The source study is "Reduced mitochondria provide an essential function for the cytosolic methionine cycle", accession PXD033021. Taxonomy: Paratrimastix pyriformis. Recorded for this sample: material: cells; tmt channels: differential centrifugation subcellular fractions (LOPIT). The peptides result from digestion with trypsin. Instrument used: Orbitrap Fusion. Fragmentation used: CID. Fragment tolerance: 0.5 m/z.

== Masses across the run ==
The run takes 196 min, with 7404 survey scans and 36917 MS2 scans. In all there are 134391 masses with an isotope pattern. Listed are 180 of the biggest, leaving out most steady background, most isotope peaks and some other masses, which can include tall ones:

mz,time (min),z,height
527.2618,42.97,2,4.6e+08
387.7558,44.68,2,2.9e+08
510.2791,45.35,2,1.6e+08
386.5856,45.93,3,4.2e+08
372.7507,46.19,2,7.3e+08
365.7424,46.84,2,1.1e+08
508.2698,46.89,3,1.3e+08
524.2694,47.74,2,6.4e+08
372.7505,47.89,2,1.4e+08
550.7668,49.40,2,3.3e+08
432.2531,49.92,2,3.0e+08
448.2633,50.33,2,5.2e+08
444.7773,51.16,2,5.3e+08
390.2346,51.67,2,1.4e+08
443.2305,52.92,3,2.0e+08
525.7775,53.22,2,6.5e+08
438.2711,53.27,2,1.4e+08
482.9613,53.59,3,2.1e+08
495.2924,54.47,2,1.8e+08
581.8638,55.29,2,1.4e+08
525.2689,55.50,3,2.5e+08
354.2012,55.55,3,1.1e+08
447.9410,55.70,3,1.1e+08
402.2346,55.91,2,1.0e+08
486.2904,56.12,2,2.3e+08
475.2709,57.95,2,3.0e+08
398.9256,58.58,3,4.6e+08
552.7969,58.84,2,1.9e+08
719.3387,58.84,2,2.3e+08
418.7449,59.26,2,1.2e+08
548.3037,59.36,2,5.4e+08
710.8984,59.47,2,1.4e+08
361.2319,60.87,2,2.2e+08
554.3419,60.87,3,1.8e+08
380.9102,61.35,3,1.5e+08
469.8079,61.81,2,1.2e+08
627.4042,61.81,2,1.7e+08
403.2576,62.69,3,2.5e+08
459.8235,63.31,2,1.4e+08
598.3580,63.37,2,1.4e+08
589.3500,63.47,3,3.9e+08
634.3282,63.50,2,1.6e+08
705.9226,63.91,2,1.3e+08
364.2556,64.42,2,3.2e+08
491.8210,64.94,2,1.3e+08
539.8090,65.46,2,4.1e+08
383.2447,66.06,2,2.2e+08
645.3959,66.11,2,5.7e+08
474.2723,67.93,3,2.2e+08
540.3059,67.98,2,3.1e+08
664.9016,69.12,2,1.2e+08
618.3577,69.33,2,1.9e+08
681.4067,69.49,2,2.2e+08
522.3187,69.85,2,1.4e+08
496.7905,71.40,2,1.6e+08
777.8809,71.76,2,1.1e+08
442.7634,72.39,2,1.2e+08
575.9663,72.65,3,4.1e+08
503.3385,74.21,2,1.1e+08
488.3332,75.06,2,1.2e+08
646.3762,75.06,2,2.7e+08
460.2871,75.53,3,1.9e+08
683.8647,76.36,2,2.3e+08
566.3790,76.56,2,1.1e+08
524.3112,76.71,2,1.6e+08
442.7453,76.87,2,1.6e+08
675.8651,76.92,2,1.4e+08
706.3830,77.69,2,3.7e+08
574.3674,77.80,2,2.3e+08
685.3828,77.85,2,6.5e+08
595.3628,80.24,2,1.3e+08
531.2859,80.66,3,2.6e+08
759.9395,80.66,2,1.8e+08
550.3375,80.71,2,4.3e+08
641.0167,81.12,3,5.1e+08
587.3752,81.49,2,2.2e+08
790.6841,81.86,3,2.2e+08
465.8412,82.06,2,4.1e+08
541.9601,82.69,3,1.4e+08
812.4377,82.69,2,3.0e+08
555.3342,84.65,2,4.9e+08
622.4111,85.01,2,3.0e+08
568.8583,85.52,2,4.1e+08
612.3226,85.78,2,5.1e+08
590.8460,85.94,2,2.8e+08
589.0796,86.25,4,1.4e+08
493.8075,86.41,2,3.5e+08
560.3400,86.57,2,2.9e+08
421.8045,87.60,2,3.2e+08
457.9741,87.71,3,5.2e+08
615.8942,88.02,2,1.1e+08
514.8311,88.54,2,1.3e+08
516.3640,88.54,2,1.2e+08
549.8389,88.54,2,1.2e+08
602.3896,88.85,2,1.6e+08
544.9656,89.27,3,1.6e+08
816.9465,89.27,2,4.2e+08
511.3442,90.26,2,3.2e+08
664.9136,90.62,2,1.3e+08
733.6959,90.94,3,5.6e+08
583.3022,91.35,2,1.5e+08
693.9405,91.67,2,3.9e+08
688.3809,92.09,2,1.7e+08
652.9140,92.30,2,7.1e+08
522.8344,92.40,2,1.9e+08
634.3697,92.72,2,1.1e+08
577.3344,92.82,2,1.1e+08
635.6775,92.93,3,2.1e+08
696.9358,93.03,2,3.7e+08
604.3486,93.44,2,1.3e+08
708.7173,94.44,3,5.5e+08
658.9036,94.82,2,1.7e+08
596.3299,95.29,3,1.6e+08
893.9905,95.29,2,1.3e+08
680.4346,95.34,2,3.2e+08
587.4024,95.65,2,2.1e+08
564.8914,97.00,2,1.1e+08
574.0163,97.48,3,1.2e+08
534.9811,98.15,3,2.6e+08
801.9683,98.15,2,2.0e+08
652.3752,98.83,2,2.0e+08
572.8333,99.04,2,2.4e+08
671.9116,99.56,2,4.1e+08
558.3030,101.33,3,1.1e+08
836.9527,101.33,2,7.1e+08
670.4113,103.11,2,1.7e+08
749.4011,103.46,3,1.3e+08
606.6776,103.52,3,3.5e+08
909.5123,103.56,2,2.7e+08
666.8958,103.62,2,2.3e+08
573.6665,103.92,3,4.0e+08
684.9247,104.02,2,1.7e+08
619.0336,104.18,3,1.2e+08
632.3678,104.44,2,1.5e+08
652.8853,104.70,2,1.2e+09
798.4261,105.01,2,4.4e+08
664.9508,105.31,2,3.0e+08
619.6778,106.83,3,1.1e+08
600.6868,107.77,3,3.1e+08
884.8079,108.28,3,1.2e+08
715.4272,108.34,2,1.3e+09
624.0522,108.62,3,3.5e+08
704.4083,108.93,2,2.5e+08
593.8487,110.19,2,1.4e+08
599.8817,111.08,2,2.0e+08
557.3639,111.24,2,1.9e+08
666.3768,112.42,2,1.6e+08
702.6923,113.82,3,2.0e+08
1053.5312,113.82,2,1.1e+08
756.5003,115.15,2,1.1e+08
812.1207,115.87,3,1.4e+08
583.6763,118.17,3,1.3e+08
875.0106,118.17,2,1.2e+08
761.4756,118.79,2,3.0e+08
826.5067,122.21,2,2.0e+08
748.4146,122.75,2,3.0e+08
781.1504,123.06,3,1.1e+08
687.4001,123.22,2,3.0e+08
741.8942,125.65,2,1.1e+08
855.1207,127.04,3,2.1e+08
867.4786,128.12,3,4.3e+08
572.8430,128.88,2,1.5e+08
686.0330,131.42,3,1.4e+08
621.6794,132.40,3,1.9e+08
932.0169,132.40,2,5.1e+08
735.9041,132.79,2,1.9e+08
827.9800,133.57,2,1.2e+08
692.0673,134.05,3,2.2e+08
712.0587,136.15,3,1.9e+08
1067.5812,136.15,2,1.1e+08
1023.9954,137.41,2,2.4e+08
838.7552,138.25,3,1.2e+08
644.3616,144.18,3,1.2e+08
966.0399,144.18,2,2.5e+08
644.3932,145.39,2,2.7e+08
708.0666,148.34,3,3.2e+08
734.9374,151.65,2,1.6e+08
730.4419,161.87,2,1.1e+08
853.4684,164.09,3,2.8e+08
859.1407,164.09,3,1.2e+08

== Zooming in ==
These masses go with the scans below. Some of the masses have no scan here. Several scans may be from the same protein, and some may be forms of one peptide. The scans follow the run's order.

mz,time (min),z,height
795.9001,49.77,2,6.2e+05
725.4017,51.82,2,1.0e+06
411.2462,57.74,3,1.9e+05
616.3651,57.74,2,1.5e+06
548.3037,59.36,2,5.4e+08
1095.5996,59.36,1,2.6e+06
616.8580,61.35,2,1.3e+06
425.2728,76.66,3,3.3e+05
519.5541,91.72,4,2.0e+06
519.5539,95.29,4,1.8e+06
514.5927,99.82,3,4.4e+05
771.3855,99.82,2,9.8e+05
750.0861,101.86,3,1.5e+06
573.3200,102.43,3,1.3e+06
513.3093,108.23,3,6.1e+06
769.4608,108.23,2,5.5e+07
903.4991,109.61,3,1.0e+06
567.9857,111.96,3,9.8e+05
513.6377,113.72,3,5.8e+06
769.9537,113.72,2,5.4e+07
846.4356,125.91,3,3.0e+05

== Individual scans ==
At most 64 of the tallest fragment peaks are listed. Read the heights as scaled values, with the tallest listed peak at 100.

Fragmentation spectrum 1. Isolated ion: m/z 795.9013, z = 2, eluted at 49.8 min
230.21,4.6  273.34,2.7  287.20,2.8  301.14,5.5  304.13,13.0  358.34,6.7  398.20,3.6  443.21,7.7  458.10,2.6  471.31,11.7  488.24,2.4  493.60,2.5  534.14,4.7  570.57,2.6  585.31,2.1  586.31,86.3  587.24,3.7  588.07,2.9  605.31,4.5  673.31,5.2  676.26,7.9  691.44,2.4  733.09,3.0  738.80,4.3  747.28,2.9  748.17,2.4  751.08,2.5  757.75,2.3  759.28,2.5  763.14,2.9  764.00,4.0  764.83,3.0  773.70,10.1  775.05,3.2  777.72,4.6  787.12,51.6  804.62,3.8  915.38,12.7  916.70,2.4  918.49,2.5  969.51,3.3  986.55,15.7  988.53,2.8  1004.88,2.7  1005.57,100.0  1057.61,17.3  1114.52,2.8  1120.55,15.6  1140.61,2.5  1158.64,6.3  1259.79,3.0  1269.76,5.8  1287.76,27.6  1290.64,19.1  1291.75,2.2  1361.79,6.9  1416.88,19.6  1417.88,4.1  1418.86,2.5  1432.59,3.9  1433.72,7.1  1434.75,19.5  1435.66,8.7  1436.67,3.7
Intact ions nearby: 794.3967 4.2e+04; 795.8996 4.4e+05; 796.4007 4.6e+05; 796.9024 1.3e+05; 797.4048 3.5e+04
Top hit: [TMT6plex]-AGLDSNQAATEER
Confidence: 99%
Next best: none
Fragment ions: {"304.13": "y2", "534.14": "y4", "605.31": "y5", "676.26": "y6", "918.49": "y8", "1005.57": "y9", "1120.55": "y10", "1290.64": "y12", "301.14": "b1", "358.34": "b2", "471.31": "b3", "586.31": "b4", "673.31": "b5", "915.38": "b7", "986.55": "b8", "1057.61": "b9", "1158.64": "b10", "1287.76": "b11", "1416.88": "b12", "287.20": "y2-NH3", "988.53": "y9-NH3", "969.51": "b8-NH3", "1140.61": "b10-H2O", "1269.76": "b11-H2O", "273.34": "a1", "443.21": "a3", "787.12": "precursor-H2O++", "1291.75": "y12 M+1", "1417.88": "b12 M+1"}

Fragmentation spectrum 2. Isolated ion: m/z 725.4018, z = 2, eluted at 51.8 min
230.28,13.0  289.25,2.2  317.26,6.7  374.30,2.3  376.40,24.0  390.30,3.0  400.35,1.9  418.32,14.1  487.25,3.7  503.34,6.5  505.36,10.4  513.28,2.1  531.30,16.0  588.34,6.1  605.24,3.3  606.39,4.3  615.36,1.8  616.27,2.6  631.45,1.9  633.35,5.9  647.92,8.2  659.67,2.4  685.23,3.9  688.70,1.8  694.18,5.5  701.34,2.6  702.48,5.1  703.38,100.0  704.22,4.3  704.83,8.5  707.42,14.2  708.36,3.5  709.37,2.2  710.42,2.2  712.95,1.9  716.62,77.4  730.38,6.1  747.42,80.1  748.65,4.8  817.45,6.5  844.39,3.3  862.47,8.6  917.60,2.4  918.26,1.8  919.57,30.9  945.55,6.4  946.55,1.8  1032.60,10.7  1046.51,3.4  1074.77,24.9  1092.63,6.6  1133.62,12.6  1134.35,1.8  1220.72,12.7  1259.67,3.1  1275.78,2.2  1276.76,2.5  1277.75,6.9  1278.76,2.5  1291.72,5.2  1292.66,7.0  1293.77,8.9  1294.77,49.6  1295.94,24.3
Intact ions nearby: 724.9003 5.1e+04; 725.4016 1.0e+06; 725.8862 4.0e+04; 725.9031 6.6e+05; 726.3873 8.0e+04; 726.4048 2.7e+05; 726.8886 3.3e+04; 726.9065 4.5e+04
Top hit: [TMT6plex]-STLGDNQEK[TMT6plex]
Confidence: 99%
Next best: none
Fragment ions: {"376.40": "y1", "505.36": "y2", "633.35": "y3", "747.42": "y4", "374.30": "y4++", "862.47": "y5", "919.57": "y6", "1032.60": "y7", "1133.62": "y8", "317.26": "b1", "418.32": "b2", "531.30": "b3", "588.34": "b4", "703.38": "b5", "817.45": "b6", "945.55": "b7", "487.25": "y2-H2O", "615.36": "y3-H2O", "730.38": "y4-NH3", "844.39": "y5-H2O", "400.35": "b2-H2O", "513.28": "b3-H2O", "289.25": "a1", "390.30": "a2", "503.34": "a3", "917.60": "a7", "716.62": "precursor-H2O++", "704.22": "b5 M+1", "946.55": "b7 M+1"}

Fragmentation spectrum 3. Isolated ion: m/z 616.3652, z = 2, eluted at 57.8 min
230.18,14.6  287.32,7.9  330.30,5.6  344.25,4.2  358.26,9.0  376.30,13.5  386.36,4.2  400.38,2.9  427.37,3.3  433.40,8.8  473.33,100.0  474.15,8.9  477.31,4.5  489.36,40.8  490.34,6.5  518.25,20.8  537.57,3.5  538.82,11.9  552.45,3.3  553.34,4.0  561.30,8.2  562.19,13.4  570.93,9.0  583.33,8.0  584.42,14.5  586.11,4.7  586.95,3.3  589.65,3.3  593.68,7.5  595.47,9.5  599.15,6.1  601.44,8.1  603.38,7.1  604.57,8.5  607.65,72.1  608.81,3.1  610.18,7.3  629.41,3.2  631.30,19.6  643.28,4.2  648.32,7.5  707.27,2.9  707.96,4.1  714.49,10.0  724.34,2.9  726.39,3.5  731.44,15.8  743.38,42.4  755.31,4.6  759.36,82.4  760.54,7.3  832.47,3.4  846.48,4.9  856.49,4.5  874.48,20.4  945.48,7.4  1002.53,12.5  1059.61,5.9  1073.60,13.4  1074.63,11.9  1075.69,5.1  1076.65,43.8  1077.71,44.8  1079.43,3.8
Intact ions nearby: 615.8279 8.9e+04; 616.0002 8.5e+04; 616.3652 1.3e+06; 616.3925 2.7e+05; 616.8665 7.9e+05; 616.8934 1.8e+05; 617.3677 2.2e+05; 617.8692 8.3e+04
Top hit: [TMT6plex]-GAC[Carbamidomethyl]LQPK[TMT6plex]
Confidence: 99%
Next best: none
Fragment ions: {"376.30": "y1", "473.33": "y2", "601.44": "y3", "714.49": "y4", "874.48": "y5", "945.48": "y6", "287.32": "b1", "358.26": "b2", "518.25": "b3", "631.30": "b4", "759.36": "b5", "856.49": "b6", "583.33": "y3-H2O", "584.42": "y3-NH3", "330.30": "a2", "603.38": "a4", "731.44": "a5", "607.65": "precursor-H2O++", "474.15": "y2 M+1", "760.54": "b5 M+1"}

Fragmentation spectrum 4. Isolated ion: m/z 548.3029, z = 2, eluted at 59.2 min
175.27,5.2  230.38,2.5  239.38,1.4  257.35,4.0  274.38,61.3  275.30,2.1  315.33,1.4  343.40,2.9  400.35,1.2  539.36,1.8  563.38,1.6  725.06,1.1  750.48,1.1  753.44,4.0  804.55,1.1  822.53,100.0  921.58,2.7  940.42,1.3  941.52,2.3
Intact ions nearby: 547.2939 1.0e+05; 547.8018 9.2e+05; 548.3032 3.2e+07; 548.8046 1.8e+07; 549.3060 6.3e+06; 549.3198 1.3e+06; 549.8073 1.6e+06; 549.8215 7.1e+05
Top hit: [TMT6plex]-IGYGSDVR
Confidence: 99%
Next best: none
Fragment ions: {"175.27": "y1", "274.38": "y2", "753.44": "y7", "343.40": "b1", "400.35": "b2", "563.38": "b3", "822.53": "b6", "921.58": "b7", "257.35": "y2-NH3", "804.55": "b6-H2O", "315.33": "a1"}

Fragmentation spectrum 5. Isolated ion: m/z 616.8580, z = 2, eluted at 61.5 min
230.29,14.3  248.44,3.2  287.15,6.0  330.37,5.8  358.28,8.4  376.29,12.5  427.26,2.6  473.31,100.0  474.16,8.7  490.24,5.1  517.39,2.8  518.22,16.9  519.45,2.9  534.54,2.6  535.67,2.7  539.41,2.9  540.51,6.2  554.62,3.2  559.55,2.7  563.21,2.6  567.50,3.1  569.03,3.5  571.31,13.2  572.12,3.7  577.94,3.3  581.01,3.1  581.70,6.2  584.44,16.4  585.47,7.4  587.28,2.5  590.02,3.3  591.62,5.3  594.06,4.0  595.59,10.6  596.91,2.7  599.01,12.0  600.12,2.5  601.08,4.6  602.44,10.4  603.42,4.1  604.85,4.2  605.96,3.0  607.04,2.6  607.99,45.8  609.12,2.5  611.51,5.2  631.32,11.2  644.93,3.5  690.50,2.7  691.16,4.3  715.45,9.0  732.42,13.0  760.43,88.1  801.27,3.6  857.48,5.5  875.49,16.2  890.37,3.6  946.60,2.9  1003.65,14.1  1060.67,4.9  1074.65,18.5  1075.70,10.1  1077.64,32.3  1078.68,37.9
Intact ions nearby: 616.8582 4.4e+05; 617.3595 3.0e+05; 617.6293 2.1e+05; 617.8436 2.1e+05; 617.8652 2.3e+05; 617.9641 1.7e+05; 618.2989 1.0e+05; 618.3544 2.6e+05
Compared with scan 3, this peptide measures about 0.99 Da heavier. The peaks in common include scan 3's b1, b3, b4, y1 and y2.
Top hit: [TMT6plex]-GAC[Carbamidomethyl]LQ[Deamidated]PK[TMT6plex]
Confidence: 99%
Next best: none
Fragment ions: {"376.29": "y1", "473.31": "y2", "602.44": "y3", "715.45": "y4", "875.49": "y5", "946.60": "y6", "287.15": "b1", "518.22": "b3", "631.32": "b4", "760.43": "b5", "857.48": "b6", "584.44": "y3-H2O", "330.37": "a2", "490.24": "a3", "732.42": "a5", "358.28": "b2 or y1-H2O", "607.99": "precursor-H2O++", "474.16": "y2 M+1", "585.47": "y3-H2O M+1"}

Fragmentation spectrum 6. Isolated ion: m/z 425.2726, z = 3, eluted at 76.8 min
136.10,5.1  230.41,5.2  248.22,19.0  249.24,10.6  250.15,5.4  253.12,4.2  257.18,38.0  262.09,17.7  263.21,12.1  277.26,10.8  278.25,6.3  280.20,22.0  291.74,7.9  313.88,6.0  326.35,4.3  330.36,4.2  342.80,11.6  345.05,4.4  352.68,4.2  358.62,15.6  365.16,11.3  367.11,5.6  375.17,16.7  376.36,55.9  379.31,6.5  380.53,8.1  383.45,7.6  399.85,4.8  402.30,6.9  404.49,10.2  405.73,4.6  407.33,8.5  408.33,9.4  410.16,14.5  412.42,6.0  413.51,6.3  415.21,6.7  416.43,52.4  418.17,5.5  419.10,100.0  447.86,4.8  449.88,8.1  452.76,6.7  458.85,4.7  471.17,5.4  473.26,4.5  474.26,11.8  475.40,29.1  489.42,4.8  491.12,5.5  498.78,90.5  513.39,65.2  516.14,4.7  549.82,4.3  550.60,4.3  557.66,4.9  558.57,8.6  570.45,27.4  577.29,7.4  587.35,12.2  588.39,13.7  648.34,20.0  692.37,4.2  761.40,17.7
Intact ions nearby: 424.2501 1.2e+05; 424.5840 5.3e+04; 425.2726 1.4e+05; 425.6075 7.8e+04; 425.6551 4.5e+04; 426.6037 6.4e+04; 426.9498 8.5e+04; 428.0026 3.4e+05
Top hit: [TMT6plex]-LYAALHK[TMT6plex]
Confidence: 50%
Next best: none
Fragment ions: {"376.36": "y1", "513.39": "y2", "577.29": "b3", "648.34": "b4", "761.40": "b5", "449.88": "b6++", "257.18": "y5+++ or y2++", "419.10": "precursor-H2O+++", "136.10": "imm(Y)"}

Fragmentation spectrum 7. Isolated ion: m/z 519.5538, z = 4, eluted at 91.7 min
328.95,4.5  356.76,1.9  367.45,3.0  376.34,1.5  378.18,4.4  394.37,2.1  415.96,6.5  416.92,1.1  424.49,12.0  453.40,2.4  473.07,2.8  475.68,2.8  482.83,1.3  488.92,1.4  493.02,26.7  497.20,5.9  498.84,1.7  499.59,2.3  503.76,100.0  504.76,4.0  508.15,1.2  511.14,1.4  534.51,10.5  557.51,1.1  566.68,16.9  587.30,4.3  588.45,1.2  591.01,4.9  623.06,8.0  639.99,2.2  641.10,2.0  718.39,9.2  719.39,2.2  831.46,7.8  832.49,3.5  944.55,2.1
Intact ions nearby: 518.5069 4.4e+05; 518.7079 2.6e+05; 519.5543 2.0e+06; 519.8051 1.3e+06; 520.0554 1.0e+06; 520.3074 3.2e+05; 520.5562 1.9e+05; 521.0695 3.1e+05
Top hit: [TMT6plex]-DLEMLLM[Oxidation]HNK[TMT6plex]K[TMT6plex]
Confidence: 99%
Next best: none
Fragment ions: {"367.45": "y2++", "424.49": "y3++", "493.02": "y4++", "566.68": "y5++", "623.06": "y6++", "453.40": "y7+++", "497.20": "y8+++", "587.30": "b3", "718.39": "b4", "831.46": "b5", "944.55": "b6", "473.07": "b6++", "588.45": "b3 M+1", "719.39": "b4 M+1", "832.49": "b5 M+1"}

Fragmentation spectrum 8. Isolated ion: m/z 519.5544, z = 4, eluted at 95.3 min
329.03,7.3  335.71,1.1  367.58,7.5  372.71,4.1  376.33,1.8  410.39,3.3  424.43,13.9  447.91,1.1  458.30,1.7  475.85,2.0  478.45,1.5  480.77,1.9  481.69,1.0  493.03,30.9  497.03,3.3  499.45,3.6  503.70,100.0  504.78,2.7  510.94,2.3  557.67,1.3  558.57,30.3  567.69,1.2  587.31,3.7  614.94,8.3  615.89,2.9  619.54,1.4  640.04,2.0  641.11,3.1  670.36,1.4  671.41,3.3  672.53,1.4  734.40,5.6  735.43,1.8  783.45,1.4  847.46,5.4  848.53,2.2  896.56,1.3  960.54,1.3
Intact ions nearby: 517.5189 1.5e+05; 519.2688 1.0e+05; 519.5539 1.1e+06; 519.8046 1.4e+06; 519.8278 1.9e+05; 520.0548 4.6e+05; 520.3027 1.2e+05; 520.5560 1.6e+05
Top hit: [TMT6plex]-DLEM[Oxidation]LLMHNK[TMT6plex]K[TMT6plex]
Confidence: 99%
Next best: none
Fragment ions: {"493.03": "y4++", "558.57": "y5++", "671.41": "y7++", "587.31": "b3", "734.40": "b4", "847.46": "b5", "960.54": "b6", "424.43": "b5++ or y3++", "614.94": "b8++ or y6++", "735.43": "b4 M+1", "848.53": "b5 M+1"}

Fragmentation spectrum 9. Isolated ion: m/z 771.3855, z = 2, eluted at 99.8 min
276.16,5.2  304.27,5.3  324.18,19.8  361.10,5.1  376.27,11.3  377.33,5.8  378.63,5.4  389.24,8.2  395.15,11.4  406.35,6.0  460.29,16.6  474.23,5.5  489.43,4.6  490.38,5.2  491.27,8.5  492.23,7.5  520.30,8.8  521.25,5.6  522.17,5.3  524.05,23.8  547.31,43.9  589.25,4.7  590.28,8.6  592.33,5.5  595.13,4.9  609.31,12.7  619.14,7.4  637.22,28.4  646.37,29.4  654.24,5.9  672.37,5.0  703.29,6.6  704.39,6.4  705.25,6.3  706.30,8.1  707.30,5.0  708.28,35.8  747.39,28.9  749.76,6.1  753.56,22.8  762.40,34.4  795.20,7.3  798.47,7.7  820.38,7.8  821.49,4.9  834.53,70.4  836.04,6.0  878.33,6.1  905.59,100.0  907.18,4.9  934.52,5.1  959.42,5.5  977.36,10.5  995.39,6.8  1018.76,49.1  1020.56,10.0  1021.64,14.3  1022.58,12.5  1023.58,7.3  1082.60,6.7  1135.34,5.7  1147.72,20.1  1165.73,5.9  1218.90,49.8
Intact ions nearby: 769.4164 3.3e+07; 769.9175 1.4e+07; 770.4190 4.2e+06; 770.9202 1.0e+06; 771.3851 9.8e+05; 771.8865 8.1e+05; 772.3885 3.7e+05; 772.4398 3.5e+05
Top hit: YC[Carbamidomethyl]AEIASTVSALTR
Confidence: 99%
Next best: none
Fragment ions: {"276.16": "y2", "389.24": "y3", "460.29": "y4", "547.31": "y5", "646.37": "y6", "747.39": "y7", "834.53": "y8", "905.59": "y9", "1018.76": "y10", "1147.72": "y11", "1218.90": "y12", "324.18": "b2", "395.15": "b3", "524.05": "b4", "637.22": "b5", "708.28": "b6", "795.20": "b7", "995.39": "b9", "1082.60": "b10", "619.14": "b5-H2O", "878.33": "b8-H2O", "977.36": "b9-H2O", "609.31": "a5", "762.40": "precursor-H2O++"}

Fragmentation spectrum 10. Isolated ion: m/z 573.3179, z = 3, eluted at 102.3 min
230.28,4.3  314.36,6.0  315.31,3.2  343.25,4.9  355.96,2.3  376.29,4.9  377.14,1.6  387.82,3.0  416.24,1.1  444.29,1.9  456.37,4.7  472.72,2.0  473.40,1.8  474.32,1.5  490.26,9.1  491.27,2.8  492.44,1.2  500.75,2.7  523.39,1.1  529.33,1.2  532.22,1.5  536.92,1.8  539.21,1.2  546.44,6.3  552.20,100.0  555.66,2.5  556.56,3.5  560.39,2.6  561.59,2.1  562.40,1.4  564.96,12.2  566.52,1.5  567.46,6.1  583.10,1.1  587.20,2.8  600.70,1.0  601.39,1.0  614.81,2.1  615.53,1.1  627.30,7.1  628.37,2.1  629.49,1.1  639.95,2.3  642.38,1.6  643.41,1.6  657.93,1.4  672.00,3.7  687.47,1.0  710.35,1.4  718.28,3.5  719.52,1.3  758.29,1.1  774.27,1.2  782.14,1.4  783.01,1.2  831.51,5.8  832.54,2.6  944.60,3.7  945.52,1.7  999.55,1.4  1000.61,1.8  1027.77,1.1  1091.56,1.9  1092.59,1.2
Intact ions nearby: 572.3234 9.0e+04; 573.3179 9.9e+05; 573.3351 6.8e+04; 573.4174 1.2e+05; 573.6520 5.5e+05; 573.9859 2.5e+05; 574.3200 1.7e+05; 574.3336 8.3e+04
Compared with scan 7, the neutral mass is about 357.25 Da lighter. The peaks in common include that scan's b3, b4, b5, b6 and b6++. Moved by the same mass, divided by the ion's charge: scan 7's y4++ to 314.36 (y3++ here), y5++ to 387.82 (y4++ here).
Top hit: [TMT6plex]-DLEMLLM[Oxidation]HNK[TMT6plex]
Confidence: 99%
Next best: none
Fragment ions: {"376.29": "y1", "490.26": "y2", "627.30": "y3", "314.36": "y3++", "387.82": "y4++", "500.75": "y6++", "587.20": "b3", "718.28": "b4", "831.51": "b5", "944.60": "b6", "472.72": "b6++", "546.44": "b7++", "614.81": "b8++", "672.00": "b9++", "567.46": "precursor-H2O+++", "377.14": "y1 M+1", "491.27": "y2 M+1", "628.37": "y3 M+1", "832.54": "b5 M+1", "945.52": "b6 M+1"}

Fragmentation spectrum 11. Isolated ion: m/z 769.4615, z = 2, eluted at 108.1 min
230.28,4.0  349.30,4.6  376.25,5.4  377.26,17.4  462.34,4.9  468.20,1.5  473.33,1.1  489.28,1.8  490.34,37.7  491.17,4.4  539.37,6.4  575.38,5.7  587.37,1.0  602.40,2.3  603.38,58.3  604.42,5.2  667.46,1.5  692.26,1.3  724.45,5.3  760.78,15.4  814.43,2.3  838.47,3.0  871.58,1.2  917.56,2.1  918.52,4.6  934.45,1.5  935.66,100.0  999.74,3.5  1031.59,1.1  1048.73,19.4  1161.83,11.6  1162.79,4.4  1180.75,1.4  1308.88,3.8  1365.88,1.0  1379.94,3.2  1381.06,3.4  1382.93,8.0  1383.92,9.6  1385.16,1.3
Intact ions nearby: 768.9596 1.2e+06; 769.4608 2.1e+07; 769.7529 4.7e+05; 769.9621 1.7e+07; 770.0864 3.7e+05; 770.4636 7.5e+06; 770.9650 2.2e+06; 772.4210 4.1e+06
Top hit: [TMT6plex]-FLLPNGQYK[TMT6plex]
Confidence: 99%
Next best: none
Fragment ions: {"376.25": "y1", "539.37": "y2", "667.46": "y3", "724.45": "y4", "838.47": "y5", "935.66": "y6", "1048.73": "y7", "1161.83": "y8", "377.26": "b1", "490.34": "b2", "603.38": "b3", "814.43": "b5", "871.58": "b6", "999.74": "b7", "917.56": "y6-H2O", "918.52": "y6-NH3", "1031.59": "y7-NH3", "349.30": "a1", "462.34": "a2", "575.38": "a3", "760.78": "precursor-H2O++", "491.17": "b2 M+1", "604.42": "b3 M+1"}

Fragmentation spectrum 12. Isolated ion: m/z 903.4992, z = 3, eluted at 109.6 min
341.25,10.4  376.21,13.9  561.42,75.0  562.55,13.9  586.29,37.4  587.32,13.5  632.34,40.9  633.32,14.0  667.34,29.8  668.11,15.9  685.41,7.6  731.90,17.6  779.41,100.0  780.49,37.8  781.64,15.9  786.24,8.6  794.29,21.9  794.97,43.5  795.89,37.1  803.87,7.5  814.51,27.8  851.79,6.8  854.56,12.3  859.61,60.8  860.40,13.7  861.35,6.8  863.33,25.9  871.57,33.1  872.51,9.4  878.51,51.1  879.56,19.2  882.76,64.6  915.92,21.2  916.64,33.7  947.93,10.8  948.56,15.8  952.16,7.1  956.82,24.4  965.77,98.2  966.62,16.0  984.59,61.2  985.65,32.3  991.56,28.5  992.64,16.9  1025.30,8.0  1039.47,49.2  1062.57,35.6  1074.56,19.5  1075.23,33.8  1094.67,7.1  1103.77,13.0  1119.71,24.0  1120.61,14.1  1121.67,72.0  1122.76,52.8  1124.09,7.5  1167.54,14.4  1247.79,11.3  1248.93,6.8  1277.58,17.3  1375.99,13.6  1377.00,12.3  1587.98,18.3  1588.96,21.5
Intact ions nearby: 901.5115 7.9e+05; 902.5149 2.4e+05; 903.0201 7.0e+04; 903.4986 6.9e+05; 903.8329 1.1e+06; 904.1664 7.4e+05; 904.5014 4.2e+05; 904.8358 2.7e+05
Top hit: [TMT6plex]-IQDVEGIHPDQQQLVFAGQK[TMT6plex]
Confidence: 99%
Next best: none
Fragment ions: {"376.21": "y1", "561.42": "y3", "632.34": "y4", "779.41": "y5", "878.51": "y6", "991.56": "y7", "1247.79": "y9", "1375.99": "y10", "1587.98": "y12", "794.29": "y12++", "863.33": "y13++", "947.93": "y15++", "1062.57": "y17++", "586.29": "b3", "685.41": "b4", "814.51": "b5", "871.57": "b6", "984.59": "b7", "1121.67": "b8", "859.61": "b13++", "915.92": "b14++", "965.77": "b15++", "1039.47": "b16++", "1074.56": "b17++", "1167.54": "b19++", "667.34": "b10++ or b4-H2O", "1119.71": "y8 or y18++", "562.55": "y3 M+1", "587.32": "b3 M+1", "633.32": "y4 M+1", "780.49": "y5 M+1", "872.51": "b6 M+1", "879.56": "y6 M+1", "985.65": "b7 M+1", "992.64": "y7 M+1", "1122.76": "b8 M+1", "1248.93": "y9 M+1", "1377.00": "y10 M+1", "1588.96": "y12 M+1"}

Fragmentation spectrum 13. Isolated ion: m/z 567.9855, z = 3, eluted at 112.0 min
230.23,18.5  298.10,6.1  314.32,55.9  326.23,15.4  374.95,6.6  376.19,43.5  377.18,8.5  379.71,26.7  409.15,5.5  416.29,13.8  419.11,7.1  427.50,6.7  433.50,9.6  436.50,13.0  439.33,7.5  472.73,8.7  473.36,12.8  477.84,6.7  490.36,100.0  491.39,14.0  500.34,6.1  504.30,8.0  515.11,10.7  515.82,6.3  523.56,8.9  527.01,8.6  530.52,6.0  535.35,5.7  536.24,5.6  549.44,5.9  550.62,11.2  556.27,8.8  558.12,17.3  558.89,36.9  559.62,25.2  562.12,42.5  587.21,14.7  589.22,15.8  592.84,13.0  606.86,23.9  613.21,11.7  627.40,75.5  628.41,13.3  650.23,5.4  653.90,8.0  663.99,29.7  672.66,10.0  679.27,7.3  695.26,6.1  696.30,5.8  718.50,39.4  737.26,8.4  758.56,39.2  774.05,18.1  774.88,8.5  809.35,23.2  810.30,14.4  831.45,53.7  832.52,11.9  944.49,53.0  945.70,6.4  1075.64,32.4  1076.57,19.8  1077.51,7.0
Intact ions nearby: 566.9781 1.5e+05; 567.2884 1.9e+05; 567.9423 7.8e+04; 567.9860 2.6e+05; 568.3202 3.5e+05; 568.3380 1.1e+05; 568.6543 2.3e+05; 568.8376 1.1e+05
Compared with scan 10, this peptide measures about 16.00 Da lighter. Shared peaks include that scan's b4, b5, b6, b6++, y1, y2, y3 and y3++. Moved by the same mass, divided by the ion's charge: that scan's b8++ to 606.86, b9++ to 663.99, y4++ to 379.71.
Top hit: [TMT6plex]-DLEMLLMHNK[TMT6plex]
Confidence: 99%
Next best: none
Fragment ions: {"376.19": "y1", "490.36": "y2", "627.40": "y3", "314.32": "y3++", "758.56": "y4", "379.71": "y4++", "436.50": "y5++", "679.27": "y9++", "587.21": "b3", "718.50": "b4", "831.45": "b5", "416.29": "b5++", "944.49": "b6", "472.73": "b6++", "1075.64": "b7", "606.86": "b8++", "663.99": "b9++", "562.12": "precursor-H2O+++", "377.18": "y1 M+1", "491.39": "y2 M+1", "628.41": "y3 M+1", "832.52": "b5 M+1", "1076.57": "b7 M+1"}

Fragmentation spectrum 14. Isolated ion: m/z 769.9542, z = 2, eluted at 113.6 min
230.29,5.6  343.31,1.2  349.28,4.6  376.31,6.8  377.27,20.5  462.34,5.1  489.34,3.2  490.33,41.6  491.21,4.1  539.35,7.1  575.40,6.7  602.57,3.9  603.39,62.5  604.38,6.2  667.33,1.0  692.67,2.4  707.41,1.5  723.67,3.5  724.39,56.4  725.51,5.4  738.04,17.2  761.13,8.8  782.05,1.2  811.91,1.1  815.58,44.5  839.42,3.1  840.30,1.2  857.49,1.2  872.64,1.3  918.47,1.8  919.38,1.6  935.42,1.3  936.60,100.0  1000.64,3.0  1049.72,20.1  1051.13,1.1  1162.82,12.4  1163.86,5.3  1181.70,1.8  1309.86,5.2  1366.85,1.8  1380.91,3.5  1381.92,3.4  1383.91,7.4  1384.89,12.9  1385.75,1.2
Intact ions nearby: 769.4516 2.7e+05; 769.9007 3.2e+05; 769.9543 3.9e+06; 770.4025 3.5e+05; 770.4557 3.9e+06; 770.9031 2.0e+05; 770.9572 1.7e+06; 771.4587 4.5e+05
Relative to scan 11, this peptide measures about 0.99 Da heavier. Shared peaks include scan 11's b1, b2, b3, y1, y2, y3 and y4.
Top hit: [TMT6plex]-FLLPN[Deamidated]GQYK[TMT6plex]
Confidence: 99%
Next best: none
Fragment ions: {"376.31": "y1", "539.35": "y2", "667.33": "y3", "724.39": "y4", "839.42": "y5", "936.60": "y6", "1049.72": "y7", "1162.82": "y8", "377.27": "b1", "490.33": "b2", "603.39": "b3", "815.58": "b5", "1000.64": "b7", "349.28": "a1", "462.34": "a2", "575.40": "a3", "761.13": "precursor-H2O++", "491.21": "b2 M+1", "604.38": "b3 M+1", "725.51": "y4 M+1", "840.30": "y5 M+1", "1163.86": "y8 M+1"}

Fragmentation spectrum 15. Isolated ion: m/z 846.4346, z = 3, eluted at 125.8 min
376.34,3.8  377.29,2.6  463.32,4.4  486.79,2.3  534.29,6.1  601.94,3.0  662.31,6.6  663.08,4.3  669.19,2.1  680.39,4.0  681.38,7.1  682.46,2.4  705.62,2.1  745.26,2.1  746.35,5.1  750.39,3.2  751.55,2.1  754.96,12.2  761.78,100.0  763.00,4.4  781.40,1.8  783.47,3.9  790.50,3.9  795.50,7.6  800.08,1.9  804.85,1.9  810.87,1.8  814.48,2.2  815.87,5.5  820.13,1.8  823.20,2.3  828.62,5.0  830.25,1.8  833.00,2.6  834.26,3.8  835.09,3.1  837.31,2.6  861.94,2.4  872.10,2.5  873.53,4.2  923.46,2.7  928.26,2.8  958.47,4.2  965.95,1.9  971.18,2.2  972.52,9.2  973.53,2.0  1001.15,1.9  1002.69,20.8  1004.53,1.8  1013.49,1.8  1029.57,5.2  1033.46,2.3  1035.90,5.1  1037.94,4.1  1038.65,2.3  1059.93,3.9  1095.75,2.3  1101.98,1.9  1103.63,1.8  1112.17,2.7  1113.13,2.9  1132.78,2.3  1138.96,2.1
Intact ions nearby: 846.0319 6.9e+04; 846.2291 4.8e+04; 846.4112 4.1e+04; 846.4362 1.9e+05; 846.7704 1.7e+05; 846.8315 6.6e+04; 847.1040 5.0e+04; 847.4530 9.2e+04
Top hit: [TMT6plex]-FPNATLVC[Carbamidomethyl]TQM[Oxidation]AYNFASK[TMT6plex]
Confidence: 99%
Next best: none
Fragment ions: {"376.34": "y1", "463.32": "y2", "534.29": "y3", "795.50": "y5", "958.47": "y6", "1029.57": "y7", "783.47": "y11++", "833.00": "y12++", "873.53": "b6", "972.52": "b7", "754.96": "b11++", "1002.69": "b15++", "973.53": "b7 M+1"}

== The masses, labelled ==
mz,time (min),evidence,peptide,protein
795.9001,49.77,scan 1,[TMT6plex]-AGLDSNQAATEER,Nucleoprotein TPR (A0ABQ8UKC9)
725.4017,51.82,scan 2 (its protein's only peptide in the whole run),[TMT6plex]-STLGDNQEK[TMT6plex],26S proteasome non-ATPase regulatory subunit 12 (A0ABQ8U633) (rests on one peptide)
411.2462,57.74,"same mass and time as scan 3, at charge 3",[TMT6plex]-GAC[Carbamidomethyl]LQPK[TMT6plex],Ribosomal protein L32 (A0ABQ8UV44)
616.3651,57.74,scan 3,[TMT6plex]-GAC[Carbamidomethyl]LQPK[TMT6plex],Ribosomal protein L32 (A0ABQ8UV44)
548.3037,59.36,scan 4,[TMT6plex]-IGYGSDVR,Ribosomal protein L32 (A0ABQ8UV44)
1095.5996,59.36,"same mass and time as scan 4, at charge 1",[TMT6plex]-IGYGSDVR,Ribosomal protein L32 (A0ABQ8UV44)
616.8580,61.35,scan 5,[TMT6plex]-GAC[Carbamidomethyl]LQ[Deamidated]PK[TMT6plex],Ribosomal protein L32 (A0ABQ8UV44)
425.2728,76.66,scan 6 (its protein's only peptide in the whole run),[TMT6plex]-LYAALHK[TMT6plex] (uncertain),"Sfi1 spindle body domain-containing protein (A0ABQ8UW81), if the peptide is right (rests on one peptide)"
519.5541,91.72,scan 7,[TMT6plex]-DLEMLLM[Oxidation]HNK[TMT6plex]K[TMT6plex],Ribosomal protein L32 (A0ABQ8UV44)
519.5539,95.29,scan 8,[TMT6plex]-DLEM[Oxidation]LLMHNK[TMT6plex]K[TMT6plex],Ribosomal protein L32 (A0ABQ8UV44)
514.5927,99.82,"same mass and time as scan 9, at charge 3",YC[Carbamidomethyl]AEIASTVSALTR,Ribosomal protein L32 (A0ABQ8UV44)
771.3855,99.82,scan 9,YC[Carbamidomethyl]AEIASTVSALTR,Ribosomal protein L32 (A0ABQ8UV44)
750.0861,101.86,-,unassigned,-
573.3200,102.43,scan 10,[TMT6plex]-DLEMLLM[Oxidation]HNK[TMT6plex],Ribosomal protein L32 (A0ABQ8UV44)
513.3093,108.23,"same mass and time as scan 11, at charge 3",[TMT6plex]-FLLPNGQYK[TMT6plex],Ribosomal protein L32 (A0ABQ8UV44)
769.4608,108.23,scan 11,[TMT6plex]-FLLPNGQYK[TMT6plex],Ribosomal protein L32 (A0ABQ8UV44)
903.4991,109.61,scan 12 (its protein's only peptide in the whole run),[TMT6plex]-IQDVEGIHPDQQQLVFAGQK[TMT6plex],Ubiquitin family (A0ABQ8UTB2) (rests on one peptide)
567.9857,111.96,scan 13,[TMT6plex]-DLEMLLMHNK[TMT6plex],Ribosomal protein L32 (A0ABQ8UV44)
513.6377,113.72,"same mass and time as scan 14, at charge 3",[TMT6plex]-FLLPN[Deamidated]GQYK[TMT6plex],Ribosomal protein L32 (A0ABQ8UV44)
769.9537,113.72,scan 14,[TMT6plex]-FLLPN[Deamidated]GQYK[TMT6plex],Ribosomal protein L32 (A0ABQ8UV44)
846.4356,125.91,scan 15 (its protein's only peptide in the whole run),[TMT6plex]-FPNATLVC[Carbamidomethyl]TQM[Oxidation]AYNFASK[TMT6plex],Flavo-diiron protein FprA1 (A0ABQ8U812) (rests on one peptide)

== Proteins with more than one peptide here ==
- Scans 3, 4, 5, 7, 8, 9, 10, 11, 13 and 14: 6 peptides of Ribosomal protein L32 (PAPYR_203, A0ABQ8UV44). These scans cover residues 43-57, 60-68 and 76-100 of its 127 residues.